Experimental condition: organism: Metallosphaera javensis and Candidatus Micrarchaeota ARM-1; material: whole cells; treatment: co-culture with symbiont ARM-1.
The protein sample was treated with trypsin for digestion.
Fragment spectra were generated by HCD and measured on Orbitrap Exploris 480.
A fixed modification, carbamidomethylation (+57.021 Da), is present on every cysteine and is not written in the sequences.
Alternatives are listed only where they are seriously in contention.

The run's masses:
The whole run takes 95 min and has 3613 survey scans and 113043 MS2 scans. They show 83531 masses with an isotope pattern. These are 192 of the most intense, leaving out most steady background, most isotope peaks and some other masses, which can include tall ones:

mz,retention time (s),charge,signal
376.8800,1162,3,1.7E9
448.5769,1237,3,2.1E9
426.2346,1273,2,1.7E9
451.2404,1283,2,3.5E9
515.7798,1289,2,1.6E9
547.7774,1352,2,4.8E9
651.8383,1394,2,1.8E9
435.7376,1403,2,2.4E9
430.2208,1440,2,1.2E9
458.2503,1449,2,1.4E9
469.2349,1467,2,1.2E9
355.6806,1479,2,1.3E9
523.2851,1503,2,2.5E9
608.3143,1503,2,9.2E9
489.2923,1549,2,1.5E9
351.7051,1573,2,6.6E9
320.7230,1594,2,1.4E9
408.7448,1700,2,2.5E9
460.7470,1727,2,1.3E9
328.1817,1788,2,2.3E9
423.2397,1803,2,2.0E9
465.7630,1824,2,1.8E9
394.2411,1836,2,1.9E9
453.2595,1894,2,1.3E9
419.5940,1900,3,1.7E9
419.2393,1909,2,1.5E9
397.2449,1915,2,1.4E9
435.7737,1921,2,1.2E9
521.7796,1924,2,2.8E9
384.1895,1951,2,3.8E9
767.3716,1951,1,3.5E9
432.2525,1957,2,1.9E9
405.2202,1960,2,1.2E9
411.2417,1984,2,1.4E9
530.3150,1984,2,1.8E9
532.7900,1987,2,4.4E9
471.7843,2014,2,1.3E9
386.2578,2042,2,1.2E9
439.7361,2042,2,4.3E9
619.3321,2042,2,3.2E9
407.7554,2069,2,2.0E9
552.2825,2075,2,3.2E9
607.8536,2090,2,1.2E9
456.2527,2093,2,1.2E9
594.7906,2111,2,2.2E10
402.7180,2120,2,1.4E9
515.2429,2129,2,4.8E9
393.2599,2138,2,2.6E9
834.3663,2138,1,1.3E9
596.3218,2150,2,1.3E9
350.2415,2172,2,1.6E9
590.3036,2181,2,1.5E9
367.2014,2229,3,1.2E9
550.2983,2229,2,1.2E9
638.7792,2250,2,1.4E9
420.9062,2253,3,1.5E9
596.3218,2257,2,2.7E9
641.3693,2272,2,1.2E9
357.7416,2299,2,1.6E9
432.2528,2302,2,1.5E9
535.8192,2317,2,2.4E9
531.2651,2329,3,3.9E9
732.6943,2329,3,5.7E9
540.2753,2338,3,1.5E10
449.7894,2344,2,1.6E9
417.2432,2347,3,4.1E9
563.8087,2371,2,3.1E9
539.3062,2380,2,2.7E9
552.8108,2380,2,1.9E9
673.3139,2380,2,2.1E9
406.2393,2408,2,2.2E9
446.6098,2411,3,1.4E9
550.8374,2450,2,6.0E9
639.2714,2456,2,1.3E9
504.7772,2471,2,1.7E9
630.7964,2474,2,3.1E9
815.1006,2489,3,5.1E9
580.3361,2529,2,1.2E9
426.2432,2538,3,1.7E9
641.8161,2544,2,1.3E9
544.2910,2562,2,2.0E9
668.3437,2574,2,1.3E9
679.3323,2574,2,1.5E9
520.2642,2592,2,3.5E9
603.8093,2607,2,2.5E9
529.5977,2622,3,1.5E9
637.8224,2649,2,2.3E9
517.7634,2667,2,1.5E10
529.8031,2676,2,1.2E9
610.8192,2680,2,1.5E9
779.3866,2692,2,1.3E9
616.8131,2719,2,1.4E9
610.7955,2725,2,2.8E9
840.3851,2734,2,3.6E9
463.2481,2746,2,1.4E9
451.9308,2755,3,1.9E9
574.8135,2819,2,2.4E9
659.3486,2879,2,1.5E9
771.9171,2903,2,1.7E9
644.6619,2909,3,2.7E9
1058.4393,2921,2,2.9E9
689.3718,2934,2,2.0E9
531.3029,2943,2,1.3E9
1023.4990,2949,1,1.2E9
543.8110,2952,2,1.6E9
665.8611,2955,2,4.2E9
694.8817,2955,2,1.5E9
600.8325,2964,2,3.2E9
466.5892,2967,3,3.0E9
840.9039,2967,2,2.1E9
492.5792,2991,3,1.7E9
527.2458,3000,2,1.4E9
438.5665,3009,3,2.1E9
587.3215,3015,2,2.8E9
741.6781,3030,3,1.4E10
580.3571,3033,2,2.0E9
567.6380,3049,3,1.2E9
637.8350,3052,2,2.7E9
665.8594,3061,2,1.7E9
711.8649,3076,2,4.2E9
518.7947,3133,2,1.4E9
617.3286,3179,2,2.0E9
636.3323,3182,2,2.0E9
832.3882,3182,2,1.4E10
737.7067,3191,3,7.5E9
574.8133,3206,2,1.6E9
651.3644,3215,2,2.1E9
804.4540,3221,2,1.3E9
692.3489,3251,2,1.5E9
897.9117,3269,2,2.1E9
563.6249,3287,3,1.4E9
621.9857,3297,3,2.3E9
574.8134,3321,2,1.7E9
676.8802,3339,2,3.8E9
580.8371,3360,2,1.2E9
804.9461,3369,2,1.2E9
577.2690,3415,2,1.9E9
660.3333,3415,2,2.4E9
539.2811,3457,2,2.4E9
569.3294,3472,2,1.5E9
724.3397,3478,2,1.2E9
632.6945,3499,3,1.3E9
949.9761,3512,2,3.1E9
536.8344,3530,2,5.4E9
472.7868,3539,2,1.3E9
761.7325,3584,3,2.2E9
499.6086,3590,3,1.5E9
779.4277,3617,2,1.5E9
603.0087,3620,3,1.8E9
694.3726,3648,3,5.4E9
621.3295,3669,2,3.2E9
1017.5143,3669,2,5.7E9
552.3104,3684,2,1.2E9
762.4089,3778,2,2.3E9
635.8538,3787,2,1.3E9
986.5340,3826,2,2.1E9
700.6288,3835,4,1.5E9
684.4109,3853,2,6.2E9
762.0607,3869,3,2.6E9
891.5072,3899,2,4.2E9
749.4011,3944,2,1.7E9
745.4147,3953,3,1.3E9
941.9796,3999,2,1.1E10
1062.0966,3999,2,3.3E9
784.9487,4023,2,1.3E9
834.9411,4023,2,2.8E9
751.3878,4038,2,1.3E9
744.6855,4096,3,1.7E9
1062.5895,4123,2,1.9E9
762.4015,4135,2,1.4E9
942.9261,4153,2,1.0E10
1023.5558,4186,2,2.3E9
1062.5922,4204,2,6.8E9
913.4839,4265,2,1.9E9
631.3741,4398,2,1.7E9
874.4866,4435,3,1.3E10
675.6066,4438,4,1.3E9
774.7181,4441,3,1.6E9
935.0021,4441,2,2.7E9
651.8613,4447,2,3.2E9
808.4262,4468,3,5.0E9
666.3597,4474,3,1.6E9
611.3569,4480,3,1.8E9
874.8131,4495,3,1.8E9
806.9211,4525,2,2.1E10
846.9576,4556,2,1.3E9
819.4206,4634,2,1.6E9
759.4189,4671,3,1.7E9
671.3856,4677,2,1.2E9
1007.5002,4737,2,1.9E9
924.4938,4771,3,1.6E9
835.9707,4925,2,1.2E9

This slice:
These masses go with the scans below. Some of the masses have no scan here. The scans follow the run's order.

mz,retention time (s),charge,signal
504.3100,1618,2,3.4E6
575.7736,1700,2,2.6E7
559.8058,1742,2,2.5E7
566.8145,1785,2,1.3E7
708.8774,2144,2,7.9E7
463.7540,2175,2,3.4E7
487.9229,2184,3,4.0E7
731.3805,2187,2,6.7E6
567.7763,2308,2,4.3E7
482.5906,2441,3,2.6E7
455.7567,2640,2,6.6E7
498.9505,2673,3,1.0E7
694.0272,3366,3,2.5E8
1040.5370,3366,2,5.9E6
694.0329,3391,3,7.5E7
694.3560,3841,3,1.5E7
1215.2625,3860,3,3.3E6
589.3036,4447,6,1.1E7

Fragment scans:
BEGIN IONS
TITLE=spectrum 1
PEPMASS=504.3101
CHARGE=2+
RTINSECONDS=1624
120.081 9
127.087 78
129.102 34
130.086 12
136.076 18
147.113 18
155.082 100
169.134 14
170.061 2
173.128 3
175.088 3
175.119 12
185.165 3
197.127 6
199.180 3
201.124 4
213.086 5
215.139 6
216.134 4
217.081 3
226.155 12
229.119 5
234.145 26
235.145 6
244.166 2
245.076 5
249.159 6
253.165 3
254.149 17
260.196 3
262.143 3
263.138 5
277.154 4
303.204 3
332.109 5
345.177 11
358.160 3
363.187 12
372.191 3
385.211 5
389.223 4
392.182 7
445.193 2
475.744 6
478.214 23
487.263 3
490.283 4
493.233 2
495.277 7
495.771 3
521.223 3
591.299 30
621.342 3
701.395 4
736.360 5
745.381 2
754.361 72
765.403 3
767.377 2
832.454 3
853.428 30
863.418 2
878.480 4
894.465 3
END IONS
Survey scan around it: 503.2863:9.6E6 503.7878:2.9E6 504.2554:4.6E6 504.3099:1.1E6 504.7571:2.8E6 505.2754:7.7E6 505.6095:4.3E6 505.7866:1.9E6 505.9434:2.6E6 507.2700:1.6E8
Hits: not identified

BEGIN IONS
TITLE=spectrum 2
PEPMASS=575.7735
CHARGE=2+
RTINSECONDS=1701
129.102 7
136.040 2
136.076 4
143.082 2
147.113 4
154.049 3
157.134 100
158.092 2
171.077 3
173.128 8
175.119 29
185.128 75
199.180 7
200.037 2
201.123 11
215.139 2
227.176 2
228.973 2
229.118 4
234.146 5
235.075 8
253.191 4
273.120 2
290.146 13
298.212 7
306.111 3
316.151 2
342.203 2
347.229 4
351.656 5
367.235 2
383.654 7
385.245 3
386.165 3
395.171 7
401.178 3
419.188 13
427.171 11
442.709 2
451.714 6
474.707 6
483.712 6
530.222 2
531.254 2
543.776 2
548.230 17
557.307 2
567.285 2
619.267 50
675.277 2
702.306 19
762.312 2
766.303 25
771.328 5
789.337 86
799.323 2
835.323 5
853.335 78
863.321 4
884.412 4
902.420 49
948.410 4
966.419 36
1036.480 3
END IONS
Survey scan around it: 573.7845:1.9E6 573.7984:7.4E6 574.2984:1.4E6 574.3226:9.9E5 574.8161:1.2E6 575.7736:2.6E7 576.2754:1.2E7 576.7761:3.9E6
Hits:
* ALLSM[+15.9949]AEEDR [99%]
Matched peaks:
- 175.119: y1 +R
- 290.146: y2 +D
- 419.188: y3 +E
- 548.230: y4 +E
- 619.267: y5 +A
- 766.303: y6 +M[+15.9949]
- 383.654: y6++
- 853.335: y7 +S
- 427.171: y7++
- 966.419: y8 +L
- 483.712: y8++
- 185.128: b2 +AL
- 298.212: b3 +L
- 385.245: b4 +S
- 158.092: y1-NH3
- 273.120: y2-NH3
- 401.178: y3-H2O
- 530.222: y4-H2O
- 702.306: y6-CH4SO
- 351.656: y6-CH4SO++
- 789.337: y7-CH4SO
- 835.323: y7-H2O
- 395.171: y7-CH4SO++
- 902.420: y8-CH4SO
- 948.410: y8-H2O
- 451.714: y8-CH4SO++
- 474.707: y8-H2O++
- 531.254: y9-H2O++
- 367.235: b4-H2O
- 157.134: a2
- 543.776: p-CH4SO++
- 173.128: int LS-CO
- 199.180: int LL-CO
- 201.123: int LS
- 227.176: int LL
- 235.075: int SM[+15.9949]
- 306.111: int SM[+15.9949]A

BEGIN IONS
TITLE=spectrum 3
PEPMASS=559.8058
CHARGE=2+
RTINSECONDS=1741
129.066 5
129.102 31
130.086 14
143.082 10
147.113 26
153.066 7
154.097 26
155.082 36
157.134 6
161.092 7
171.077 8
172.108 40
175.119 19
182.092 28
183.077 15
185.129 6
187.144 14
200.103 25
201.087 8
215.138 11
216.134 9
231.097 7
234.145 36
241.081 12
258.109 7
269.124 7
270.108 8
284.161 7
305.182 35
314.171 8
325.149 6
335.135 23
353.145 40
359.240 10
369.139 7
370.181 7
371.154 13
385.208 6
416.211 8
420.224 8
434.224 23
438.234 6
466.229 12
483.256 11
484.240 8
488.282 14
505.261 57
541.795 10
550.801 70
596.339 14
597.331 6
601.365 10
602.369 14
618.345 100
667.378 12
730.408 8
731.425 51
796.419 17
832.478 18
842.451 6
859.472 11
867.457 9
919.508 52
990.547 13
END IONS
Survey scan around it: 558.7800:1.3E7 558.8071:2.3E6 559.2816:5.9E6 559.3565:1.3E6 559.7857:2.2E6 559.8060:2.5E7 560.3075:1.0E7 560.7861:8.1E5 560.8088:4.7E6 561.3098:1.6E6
Hits:
* QASTILAEASK [99%]
Matched peaks:
- 147.113: y1 +K
- 234.145: y2 +S
- 305.182: y3 +A
- 434.224: y4 +E
- 505.261: y5 +A
- 618.345: y6 +L
- 731.425: y7 +I
- 832.478: y8 +T
- 919.508: y9 +S
- 990.547: y10 +A
- 200.103: b2 +QA
- 129.102: y1-H2O
- 130.086: y1-NH3
- 216.134: y2-H2O
- 416.211: y4-H2O
- 182.092: b2-H2O
- 183.077: b2-NH3
- 269.124: b3-H2O
- 270.108: b3-NH3
- 371.154: b4-NH3
- 483.256: b5-H2O
- 484.240: b5-NH3
- 596.339: b6-H2O
- 667.378: b7-H2O
- 796.419: b8-H2O
- 867.457: b9-H2O
- 172.108: a2
- 550.801: p-H2O++
- 157.134: int LA-CO
- 185.129: int LA
- 187.144: int TI-CO
- 201.087: int AE
- 215.138: int TI
- 314.171: int LAE
- 385.208: int LAEA

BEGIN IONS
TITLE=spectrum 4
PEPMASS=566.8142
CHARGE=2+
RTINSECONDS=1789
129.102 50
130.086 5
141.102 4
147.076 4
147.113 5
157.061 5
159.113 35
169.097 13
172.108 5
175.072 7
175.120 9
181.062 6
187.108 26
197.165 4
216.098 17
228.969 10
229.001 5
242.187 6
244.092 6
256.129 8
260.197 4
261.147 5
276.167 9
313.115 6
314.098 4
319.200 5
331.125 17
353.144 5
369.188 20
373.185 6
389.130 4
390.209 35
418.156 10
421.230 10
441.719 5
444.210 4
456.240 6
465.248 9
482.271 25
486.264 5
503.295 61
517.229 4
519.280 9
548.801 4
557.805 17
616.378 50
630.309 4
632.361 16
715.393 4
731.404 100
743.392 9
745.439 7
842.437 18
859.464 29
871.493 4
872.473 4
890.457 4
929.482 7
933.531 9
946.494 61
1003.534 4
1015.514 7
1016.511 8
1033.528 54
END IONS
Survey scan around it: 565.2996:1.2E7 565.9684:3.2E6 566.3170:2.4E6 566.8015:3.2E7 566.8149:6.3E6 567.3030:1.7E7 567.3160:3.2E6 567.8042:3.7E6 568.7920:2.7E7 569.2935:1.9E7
Hits: no peptide assigned

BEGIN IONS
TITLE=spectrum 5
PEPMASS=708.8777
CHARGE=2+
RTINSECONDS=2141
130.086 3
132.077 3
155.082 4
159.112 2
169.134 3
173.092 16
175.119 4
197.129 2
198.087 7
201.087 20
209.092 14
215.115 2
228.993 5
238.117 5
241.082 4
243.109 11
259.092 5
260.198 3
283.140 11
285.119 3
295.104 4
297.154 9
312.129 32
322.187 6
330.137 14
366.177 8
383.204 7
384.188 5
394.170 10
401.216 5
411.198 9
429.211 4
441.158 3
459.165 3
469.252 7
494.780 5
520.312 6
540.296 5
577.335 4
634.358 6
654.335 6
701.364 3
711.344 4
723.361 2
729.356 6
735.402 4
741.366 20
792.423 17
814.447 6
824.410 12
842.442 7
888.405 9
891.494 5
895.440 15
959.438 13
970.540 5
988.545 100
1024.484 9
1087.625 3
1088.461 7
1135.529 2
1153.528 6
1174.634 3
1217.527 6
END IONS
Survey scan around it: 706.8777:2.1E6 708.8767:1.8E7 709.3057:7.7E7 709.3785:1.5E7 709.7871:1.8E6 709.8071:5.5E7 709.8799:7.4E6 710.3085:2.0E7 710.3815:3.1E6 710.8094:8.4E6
Hits:
* GGQSVPVGTGGPYIK [99%]
Matched peaks:
- 260.198: y2 +IK
- 520.312: y4 +PY
- 577.335: y5 +G
- 634.358: y6 +G
- 735.402: y7 +T
- 792.423: y8 +G
- 891.494: y9 +V
- 988.545: y10 +P
- 494.780: y10++
- 1087.625: y11 +V
- 1174.634: y12 +S
- 243.109: b3 +GGQ
- 330.137: b4 +S
- 429.211: b5 +V
- 130.086: y1-NH3
- 970.540: y10-H2O
- 312.129: b4-H2O
- 411.198: b5-H2O
- 215.115: a3
- 401.216: a5
- 155.082: int GP
- 169.134: int VP-CO
- 197.129: int VP
Another precursor seems to contribute: AEEEAM[+15.9949]SNAFFR, charge 2, m/z 709.31; its peaks: y1 175.119, b2 201.087, y2 322.187, y4 540.296, y5 654.335, y6 741.366, y7 888.405, y8 959.438, y10 1217.527

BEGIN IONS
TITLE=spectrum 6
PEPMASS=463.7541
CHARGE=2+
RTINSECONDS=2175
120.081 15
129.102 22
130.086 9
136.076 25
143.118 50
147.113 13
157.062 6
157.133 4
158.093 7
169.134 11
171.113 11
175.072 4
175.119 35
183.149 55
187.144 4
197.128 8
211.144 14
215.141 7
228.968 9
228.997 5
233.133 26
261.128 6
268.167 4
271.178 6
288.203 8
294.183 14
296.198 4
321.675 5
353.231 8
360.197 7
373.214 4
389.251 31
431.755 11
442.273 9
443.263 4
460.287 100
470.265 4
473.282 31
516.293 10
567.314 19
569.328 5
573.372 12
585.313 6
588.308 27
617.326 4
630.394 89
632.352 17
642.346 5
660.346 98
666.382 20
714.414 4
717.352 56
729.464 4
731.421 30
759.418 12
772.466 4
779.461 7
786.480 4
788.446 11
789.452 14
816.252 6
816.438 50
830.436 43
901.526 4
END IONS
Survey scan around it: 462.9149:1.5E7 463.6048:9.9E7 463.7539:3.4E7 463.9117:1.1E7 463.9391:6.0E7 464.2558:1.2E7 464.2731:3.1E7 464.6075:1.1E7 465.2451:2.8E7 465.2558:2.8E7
Hits:
* M[+15.9949]LVSSVFK [90%]
Matched peaks:
- 147.113: y1 +K
- 294.183: y2 +F
- 567.314: y5 +SSV
- 666.382: y6 +V
- 261.128: b2 +M[+15.9949]L
- 360.197: b3 +V
- 129.102: y1-H2O
- 130.086: y1-NH3
- 197.128: b2-CH4SO
- 296.198: b3-CH4SO
- 470.265: b5-CH4SO
- 569.328: b6-CH4SO
- 233.133: a2
- 431.755: p-CH4SO++
- 120.081: F immonium
Another precursor seems to contribute: RPVYSGVGIATLR, charge 3, m/z 463.60; its peaks: y1 175.119, y2 288.203, b3 353.231, y3 389.251, y4 460.287, b4 516.293, y5 573.372, y6 630.394, b6 660.346, y7 729.464, b7 759.418, b8 816.438

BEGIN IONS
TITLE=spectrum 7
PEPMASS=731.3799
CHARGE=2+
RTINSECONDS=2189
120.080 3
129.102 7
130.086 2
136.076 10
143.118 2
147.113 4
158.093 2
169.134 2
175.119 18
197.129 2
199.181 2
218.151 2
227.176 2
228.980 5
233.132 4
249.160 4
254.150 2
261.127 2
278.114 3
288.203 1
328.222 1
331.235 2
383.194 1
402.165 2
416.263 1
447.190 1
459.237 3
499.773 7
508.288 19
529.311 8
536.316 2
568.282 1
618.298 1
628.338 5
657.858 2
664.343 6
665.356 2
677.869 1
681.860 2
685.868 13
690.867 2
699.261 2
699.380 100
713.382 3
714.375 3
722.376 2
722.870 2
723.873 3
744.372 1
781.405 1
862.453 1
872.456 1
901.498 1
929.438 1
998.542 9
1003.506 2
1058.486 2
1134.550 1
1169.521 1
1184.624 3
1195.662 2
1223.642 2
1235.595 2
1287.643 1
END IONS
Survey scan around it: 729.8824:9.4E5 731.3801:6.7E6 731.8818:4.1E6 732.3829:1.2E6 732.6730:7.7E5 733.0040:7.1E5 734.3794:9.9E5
Hits:
* M[+15.9949]LGEPPREFTIR [99%]
Matched peaks:
- 175.119: y1 +R
- 288.203: y2 +I
- 536.316: y4 +FT
- 665.356: y5 +E
- 508.288: y8++ +PPR
- 657.858: y11++ +LGE
- 261.127: b2 +M[+15.9949]L
- 447.190: b4 +GE
- 1287.643: b11
- 158.093: y1-NH3
- 901.498: y7-NH3
- 998.542: y8-NH3
- 499.773: y8-NH3++
- 197.129: b2-CH4SO
- 254.150: b3-CH4SO
- 383.194: b4-CH4SO
- 1223.642: b11-CH4SO
- 233.132: a2
- 699.380: p-CH4SO++
- 722.376: p-H2O++
- 722.870: p-NH3++
- 120.080: F immonium

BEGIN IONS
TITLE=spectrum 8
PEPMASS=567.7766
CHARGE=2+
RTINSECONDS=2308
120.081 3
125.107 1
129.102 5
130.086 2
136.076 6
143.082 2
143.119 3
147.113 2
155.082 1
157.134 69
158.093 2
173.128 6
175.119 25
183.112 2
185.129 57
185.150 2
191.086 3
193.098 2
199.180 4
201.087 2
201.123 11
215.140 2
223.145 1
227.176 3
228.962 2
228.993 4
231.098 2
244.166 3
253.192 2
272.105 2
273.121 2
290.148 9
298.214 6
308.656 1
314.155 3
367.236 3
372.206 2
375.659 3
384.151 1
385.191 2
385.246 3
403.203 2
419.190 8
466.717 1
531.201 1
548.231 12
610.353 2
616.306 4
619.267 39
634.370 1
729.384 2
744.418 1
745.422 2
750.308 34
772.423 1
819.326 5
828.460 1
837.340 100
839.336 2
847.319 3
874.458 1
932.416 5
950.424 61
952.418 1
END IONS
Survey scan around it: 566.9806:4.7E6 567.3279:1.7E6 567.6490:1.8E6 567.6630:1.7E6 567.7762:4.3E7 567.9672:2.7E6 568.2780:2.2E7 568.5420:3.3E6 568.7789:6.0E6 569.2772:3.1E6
Compared with scan 2, this peptide measures about 15.99 Da lighter. Shared peaks include scan 2's b2, b3, b4, y1, y2, y3, y4 and y5. Shifted by that mass, divided by the ion's charge: that scan's y6 to 750.308, y6++ to 375.659, y7 to 837.340, y8 to 950.424.
Hits:
* ALLSMAEEDR [99%]
Matched peaks:
- 175.119: y1 +R
- 290.148: y2 +D
- 419.190: y3 +E
- 548.231: y4 +E
- 619.267: y5 +A
- 750.308: y6 +M
- 375.659: y6++
- 837.340: y7 +S
- 950.424: y8 +L
- 185.129: b2 +AL
- 298.214: b3 +L
- 385.246: b4 +S
- 158.093: y1-NH3
- 273.121: y2-NH3
- 531.201: y4-NH3
- 819.326: y7-H2O
- 932.416: y8-H2O
- 466.717: y8-H2O++
- 367.236: b4-H2O
- 157.134: a2
- 173.128: int LS-CO
- 183.112: int LS-H2O
- 199.180: int LL-CO
- 201.087: int AE
- 201.123: int LS
- 227.176: int LL
- 403.203: int LSMA

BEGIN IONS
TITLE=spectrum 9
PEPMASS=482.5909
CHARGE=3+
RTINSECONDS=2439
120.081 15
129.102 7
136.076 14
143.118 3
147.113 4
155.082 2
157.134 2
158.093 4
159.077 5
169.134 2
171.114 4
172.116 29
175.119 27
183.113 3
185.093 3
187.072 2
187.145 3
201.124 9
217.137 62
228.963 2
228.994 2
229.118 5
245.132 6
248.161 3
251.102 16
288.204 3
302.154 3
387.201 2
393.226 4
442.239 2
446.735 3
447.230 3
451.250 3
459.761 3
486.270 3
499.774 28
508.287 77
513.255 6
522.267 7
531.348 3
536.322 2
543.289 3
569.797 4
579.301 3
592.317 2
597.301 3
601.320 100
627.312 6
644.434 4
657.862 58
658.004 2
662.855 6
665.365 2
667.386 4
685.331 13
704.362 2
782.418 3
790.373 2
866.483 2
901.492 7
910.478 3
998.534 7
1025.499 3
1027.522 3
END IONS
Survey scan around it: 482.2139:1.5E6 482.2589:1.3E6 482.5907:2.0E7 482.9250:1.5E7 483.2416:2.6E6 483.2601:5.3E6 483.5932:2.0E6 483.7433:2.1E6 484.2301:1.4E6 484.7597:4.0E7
Against scan 7, this peptide measures about 15.99 Da lighter. Shared peaks include scan 7's y1, y2, y4, y5, y8++ and y11++. Moved by the same mass: scan 7's b2 to 245.132.
Hits:
* MLGEPPREFTIR [99%]
Matched peaks:
- 175.119: y1 +R
- 288.204: y2 +I
- 536.322: y4 +FT
- 665.365: y5 +E
- 459.761: y7++ +PR
- 508.287: y8++ +P
- 601.320: y10++ +GE
- 657.862: y11++ +L
- 245.132: b2 +ML
- 302.154: b3 +G
- 158.093: y1-NH3
- 901.492: y7-NH3
- 451.250: y7-NH3++
- 998.534: y8-NH3
- 499.774: y8-NH3++
- 592.317: y10-H2O++
- 217.137: a2
- 143.118: int LG-CO
- 159.077: int GE-CO
- 171.114: int LG
- 187.072: int GE
- 120.081: F immonium

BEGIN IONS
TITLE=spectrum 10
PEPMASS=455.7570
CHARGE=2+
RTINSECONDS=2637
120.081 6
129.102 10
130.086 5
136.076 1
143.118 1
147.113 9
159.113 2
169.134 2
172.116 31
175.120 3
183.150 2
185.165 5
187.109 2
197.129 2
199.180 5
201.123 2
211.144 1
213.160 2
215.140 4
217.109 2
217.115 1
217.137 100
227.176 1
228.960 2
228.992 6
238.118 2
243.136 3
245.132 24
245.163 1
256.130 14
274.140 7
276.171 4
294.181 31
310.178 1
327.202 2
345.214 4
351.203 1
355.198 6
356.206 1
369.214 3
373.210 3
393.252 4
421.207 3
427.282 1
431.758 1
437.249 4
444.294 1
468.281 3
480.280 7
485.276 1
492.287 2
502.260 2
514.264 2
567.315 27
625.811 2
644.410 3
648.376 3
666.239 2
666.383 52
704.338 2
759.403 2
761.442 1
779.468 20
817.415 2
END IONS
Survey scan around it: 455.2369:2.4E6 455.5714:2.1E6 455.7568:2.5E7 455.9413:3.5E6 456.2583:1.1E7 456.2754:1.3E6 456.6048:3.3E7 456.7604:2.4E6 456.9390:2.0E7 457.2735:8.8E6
Relative to scan 6, the neutral mass is about 15.99 Da lighter. Shared peaks include scan 6's y1, y2, y5 and y6. Shifted by that mass: scan 6's b2 to 245.132.
Hits:
* MLVSSVFK [99%]
Matched peaks:
- 147.113: y1 +K
- 294.181: y2 +F
- 393.252: y3 +V
- 480.280: y4 +S
- 567.315: y5 +S
- 666.383: y6 +V
- 779.468: y7 +L
- 245.132: b2 +ML
- 129.102: y1-H2O
- 130.086: y1-NH3
- 276.171: y2-H2O
- 648.376: y6-H2O
- 217.137: a2
- 159.113: int VS-CO
- 185.165: int LV-CO
- 187.109: int VS
- 213.160: int LV
- 256.130: int VSS-H2O
- 274.140: int VSS
- 373.210: int VSSV
- 421.207: int SSVF
- 120.081: F immonium

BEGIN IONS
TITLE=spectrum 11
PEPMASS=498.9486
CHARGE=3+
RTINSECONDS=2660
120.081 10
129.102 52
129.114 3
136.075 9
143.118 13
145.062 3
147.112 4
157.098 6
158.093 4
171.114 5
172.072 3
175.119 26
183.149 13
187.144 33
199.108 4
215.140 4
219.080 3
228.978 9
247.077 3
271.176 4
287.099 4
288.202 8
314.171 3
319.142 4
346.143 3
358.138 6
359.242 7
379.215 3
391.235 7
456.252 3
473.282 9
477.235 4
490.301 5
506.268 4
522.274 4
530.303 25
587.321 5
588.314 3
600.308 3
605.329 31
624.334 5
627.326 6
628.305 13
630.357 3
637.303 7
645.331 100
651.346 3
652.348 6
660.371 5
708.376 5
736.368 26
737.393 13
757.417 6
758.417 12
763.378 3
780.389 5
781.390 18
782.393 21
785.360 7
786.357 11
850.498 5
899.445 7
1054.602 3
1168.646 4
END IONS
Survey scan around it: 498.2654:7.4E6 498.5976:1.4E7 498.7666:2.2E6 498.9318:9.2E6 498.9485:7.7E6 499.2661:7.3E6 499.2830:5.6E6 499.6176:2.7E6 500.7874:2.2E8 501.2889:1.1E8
Hits:
* GVAVNGFILYEGKK [95%]
Matched peaks:
- 147.112: y1 +K
- 624.334: y5
- 850.498: y7 +IL
- 1054.602: y9 +GF
- 1168.646: y10 +N
- 157.098: b2 +GV
- 645.331: b7
- 758.417: b8 +I
- 627.326: b7-H2O
- 628.305: b7-NH3
- 129.102: a2
- 319.142: int NGF
- 120.081: F immonium
- 136.075: Y immonium

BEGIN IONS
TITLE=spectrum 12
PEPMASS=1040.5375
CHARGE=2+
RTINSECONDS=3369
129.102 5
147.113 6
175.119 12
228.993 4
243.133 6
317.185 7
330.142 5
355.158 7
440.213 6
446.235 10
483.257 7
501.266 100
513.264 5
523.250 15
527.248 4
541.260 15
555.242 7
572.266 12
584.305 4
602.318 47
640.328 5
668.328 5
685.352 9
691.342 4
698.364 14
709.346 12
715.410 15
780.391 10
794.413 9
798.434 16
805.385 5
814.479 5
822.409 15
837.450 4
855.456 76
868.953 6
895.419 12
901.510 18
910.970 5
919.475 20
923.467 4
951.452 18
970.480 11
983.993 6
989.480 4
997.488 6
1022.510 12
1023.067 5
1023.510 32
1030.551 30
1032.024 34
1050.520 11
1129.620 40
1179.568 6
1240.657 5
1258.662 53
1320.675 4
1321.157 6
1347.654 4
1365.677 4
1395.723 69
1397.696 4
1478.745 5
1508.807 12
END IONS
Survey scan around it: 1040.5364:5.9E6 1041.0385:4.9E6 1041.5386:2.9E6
Hits:
* IETNNLHEVESVLGVEAAR [99%]
Matched peaks:
- 175.119: y1 +R
- 446.235: y4 +EAA
- 715.410: y7 +LGV
- 814.479: y8 +V
- 901.510: y9 +S
- 1030.551: y10 +E
- 1129.620: y11 +V
- 1258.662: y12 +E
- 1395.723: y13 +H
- 698.364: y13++
- 1508.807: y14 +L
- 868.953: y16++ +NN
- 919.475: y17++ +T
- 983.993: y18++ +E
- 243.133: b2 +IE
- 572.266: b5 +TNN
- 685.352: b6 +L
- 822.409: b7 +H
- 951.452: b8 +E
- 1050.520: b9 +V
- 1179.568: b10 +E
- 1478.745: b13 +SVL
- 1240.657: y12-H2O
- 440.213: b4-H2O
- 555.242: b5-NH3
- 668.328: b6-NH3
- 805.385: b7-NH3
- 1347.654: b12-H2O
- 794.413: a7
- 1032.024: p-NH3++
- 330.142: int TNN

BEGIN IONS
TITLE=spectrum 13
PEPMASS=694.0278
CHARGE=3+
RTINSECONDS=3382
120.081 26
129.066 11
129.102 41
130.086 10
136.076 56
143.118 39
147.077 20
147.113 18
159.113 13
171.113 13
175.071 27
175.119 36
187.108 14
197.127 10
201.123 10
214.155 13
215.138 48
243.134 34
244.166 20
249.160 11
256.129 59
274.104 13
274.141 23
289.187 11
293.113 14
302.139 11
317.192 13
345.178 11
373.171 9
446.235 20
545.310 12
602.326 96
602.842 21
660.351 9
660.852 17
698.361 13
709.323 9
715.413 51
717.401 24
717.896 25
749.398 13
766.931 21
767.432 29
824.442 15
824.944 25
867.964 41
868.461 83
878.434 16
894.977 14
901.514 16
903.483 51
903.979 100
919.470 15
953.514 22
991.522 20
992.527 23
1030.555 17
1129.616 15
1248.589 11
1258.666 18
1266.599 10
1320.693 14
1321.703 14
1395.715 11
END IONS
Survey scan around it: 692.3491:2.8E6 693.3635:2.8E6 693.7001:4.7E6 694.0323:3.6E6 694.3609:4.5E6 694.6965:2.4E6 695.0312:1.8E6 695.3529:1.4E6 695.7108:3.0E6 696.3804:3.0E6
The same neutral mass as scan 12, in a different charge state and at about the same time. Shared peaks include scan 12's y7, y9, y10, y11, y12, y13, y13++ and y17++.
Hits:
* IETNNLHEVESVLGVEAAR [99%]
Matched peaks:
- 175.119: y1 +R
- 317.192: y3 +AA
- 446.235: y4 +E
- 545.310: y5 +V
- 602.326: y6 +G
- 715.413: y7 +L
- 901.514: y9 +SV
- 1030.555: y10 +E
- 1129.616: y11 +V
- 1258.666: y12 +E
- 1395.715: y13 +H
- 698.361: y13++
- 919.470: y17++
- 243.134: b2 +IE
- 1266.599: b11
- 1248.589: b11-H2O
- 215.138: a2

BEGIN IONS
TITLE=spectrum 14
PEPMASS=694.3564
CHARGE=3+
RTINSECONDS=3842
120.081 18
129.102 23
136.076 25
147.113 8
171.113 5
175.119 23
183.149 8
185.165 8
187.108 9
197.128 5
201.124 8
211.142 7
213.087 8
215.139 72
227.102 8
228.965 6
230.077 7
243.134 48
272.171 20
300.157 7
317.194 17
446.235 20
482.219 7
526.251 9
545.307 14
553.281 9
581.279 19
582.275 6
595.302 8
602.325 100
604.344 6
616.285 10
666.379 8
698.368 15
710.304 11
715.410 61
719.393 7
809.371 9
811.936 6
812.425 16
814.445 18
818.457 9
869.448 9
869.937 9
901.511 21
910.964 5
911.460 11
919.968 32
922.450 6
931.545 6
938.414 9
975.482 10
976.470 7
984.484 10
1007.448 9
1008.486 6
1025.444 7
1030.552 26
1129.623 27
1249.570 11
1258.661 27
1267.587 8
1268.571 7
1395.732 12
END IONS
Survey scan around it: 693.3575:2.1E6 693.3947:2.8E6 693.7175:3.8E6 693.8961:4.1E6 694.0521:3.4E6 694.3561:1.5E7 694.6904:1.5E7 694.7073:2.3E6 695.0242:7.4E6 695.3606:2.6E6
Relative to scan 13, the neutral mass is about 0.99 Da heavier. Shared peaks include that scan's y6, y7, y9, y10, y11, y12, y13 and y13++. Shifted by that mass, divided by the ion's charge: that scan's b11 to 1267.587, y17++ to 919.968.
Hits:
* IETNN[+0.9840]LHEVESVLGVEAAR [60%]
* IETN[+0.9840]NLHEVESVLGVEAAR [40%]
Localization is not certain.
Matched peaks for the first candidate:
- 175.119: y1 +R
- 317.194: y3 +AA
- 446.235: y4 +E
- 545.307: y5 +V
- 602.325: y6 +G
- 715.410: y7 +L
- 901.511: y9 +SV
- 1030.552: y10 +E
- 1129.623: y11 +V
- 1258.661: y12 +E
- 1395.732: y13 +H
- 698.368: y13++
- 812.425: y15++ +N[+0.9840]L
- 869.448: y16++ +N
- 919.968: y17++ +T
- 984.484: y18++ +E
- 243.134: b2 +IE
- 526.251: b9++
- 1267.587: b11 +ES
- 910.964: y17-H2O++
- 911.460: y17-NH3++
- 975.482: y18-H2O++
- 1249.570: b11-H2O
- 215.139: a2
- 171.113: int LG
- 187.108: int SV
- 230.077: int NN[+0.9840]
- 300.157: int VEA

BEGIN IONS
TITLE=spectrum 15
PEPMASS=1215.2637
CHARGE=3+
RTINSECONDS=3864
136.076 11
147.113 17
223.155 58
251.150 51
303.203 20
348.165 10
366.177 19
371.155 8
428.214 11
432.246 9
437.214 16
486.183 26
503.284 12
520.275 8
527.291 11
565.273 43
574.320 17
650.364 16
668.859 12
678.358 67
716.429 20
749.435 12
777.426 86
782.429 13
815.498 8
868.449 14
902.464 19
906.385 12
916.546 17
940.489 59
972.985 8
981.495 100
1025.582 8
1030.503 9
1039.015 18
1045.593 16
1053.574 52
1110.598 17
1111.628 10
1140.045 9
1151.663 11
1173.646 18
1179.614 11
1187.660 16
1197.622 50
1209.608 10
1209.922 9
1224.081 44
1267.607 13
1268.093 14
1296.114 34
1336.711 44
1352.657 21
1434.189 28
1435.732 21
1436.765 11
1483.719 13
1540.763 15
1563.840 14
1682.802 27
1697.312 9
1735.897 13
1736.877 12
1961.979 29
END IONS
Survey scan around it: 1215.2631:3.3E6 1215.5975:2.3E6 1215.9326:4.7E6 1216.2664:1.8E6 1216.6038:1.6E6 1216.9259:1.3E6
Hits:
* HIDAQLVYLGSPASDDPEGDQVYQETVK[+14.0157]AAEGVK [90%]
Matched peaks:
- 147.113: y1 +K
- 303.203: y3 +GV
- 432.246: y4 +E
- 503.284: y5 +A
- 574.320: y6 +A
- 716.429: y7 +K[+14.0157]
- 815.498: y8 +V
- 916.546: y9 +T
- 1045.593: y10 +E
- 1173.646: y11 +Q
- 1336.711: y12 +Y
- 668.859: y12++
- 1563.840: y14 +QV
- 782.429: y14++
- 1735.897: y16 +GD
- 868.449: y16++
- 1961.979: y18 +PE
- 981.495: y18++
- 1039.015: y19++ +D
- 1140.045: y21++ +SD
- 1224.081: y23++ +PA
- 1267.607: y24++ +S
- 1296.114: y25++ +G
- 1352.657: y26++ +L
- 1434.189: y27++ +Y
- 1483.719: y28++ +V
- 1697.312: y32++
- 251.150: b2 +HI
- 366.177: b3 +D
- 437.214: b4 +A
- 565.273: b5 +Q
- 678.358: b6 +L
- 777.426: b7 +V
- 940.489: b8 +Y
- 1053.574: b9 +L
- 527.291: b9++
- 1110.598: b10 +G
- 1197.622: b11 +S
- 1682.802: b16
- 972.985: y18-NH3++
- 1030.503: y19-NH3++
- 348.165: b3-H2O
- 1179.614: b11-H2O
- 1435.732: b14-NH3
- 223.155: a2
- 650.364: a6
- 749.435: a7
- 1025.582: a9
- 371.155: int PASD
- 428.214: int IDAQ
- 486.183: int PASDD
- 136.076: Y immonium

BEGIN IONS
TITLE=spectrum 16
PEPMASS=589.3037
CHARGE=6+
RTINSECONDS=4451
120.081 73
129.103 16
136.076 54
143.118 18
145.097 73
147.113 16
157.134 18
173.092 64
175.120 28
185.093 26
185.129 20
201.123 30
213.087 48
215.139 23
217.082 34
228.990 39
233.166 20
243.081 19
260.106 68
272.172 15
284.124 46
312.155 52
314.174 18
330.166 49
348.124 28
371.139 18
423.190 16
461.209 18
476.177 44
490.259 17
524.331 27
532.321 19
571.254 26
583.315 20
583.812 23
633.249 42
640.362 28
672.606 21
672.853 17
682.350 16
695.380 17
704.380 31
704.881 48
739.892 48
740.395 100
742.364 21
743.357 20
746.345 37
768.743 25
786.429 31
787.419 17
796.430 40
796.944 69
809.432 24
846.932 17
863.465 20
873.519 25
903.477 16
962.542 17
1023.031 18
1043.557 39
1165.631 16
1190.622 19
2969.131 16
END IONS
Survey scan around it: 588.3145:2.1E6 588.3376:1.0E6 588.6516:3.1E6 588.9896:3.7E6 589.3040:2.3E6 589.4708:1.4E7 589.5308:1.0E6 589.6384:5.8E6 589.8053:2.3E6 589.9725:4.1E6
Hits:
* LEDMRVVPDAVFITHLHIDHFSGIFDHLVR as its M+2 isotope [90%]
Matched peaks:
- 175.120: y1 +R
- 524.331: y4 +HLV
- 786.429: y6 +FD
- 1043.557: y9 +SGI
- 1190.622: y10 +F
- 846.932: y14++
- 903.477: y15++ +L
- 768.743: y19+++
- 215.139: a2
- 330.166: a3
- 120.081: F immonium

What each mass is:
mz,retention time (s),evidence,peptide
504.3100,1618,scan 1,unassigned
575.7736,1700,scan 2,ALLSM[+15.9949]AEEDR
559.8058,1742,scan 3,QASTILAEASK
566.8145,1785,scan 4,unassigned
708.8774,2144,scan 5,GGQSVPVGTGGPYIK
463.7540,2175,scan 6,M[+15.9949]LVSSVFK
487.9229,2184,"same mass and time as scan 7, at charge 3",M[+15.9949]LGEPPREFTIR
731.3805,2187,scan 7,M[+15.9949]LGEPPREFTIR
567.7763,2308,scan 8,ALLSMAEEDR
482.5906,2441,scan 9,MLGEPPREFTIR
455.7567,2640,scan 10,MLVSSVFK
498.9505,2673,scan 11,GVAVNGFILYEGKK
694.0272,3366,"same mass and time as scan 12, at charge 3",IETNNLHEVESVLGVEAAR
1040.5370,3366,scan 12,IETNNLHEVESVLGVEAAR
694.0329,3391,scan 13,IETNNLHEVESVLGVEAAR
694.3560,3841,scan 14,IETNN[+0.9840]LHEVESVLGVEAAR (site uncertain)
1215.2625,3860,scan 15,HIDAQLVYLGSPASDDPEGDQVYQETVK[+14.0157]AAEGVK
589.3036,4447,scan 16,LEDMRVVPDAVFITHLHIDHFSGIFDHLVR as its M+2 isotope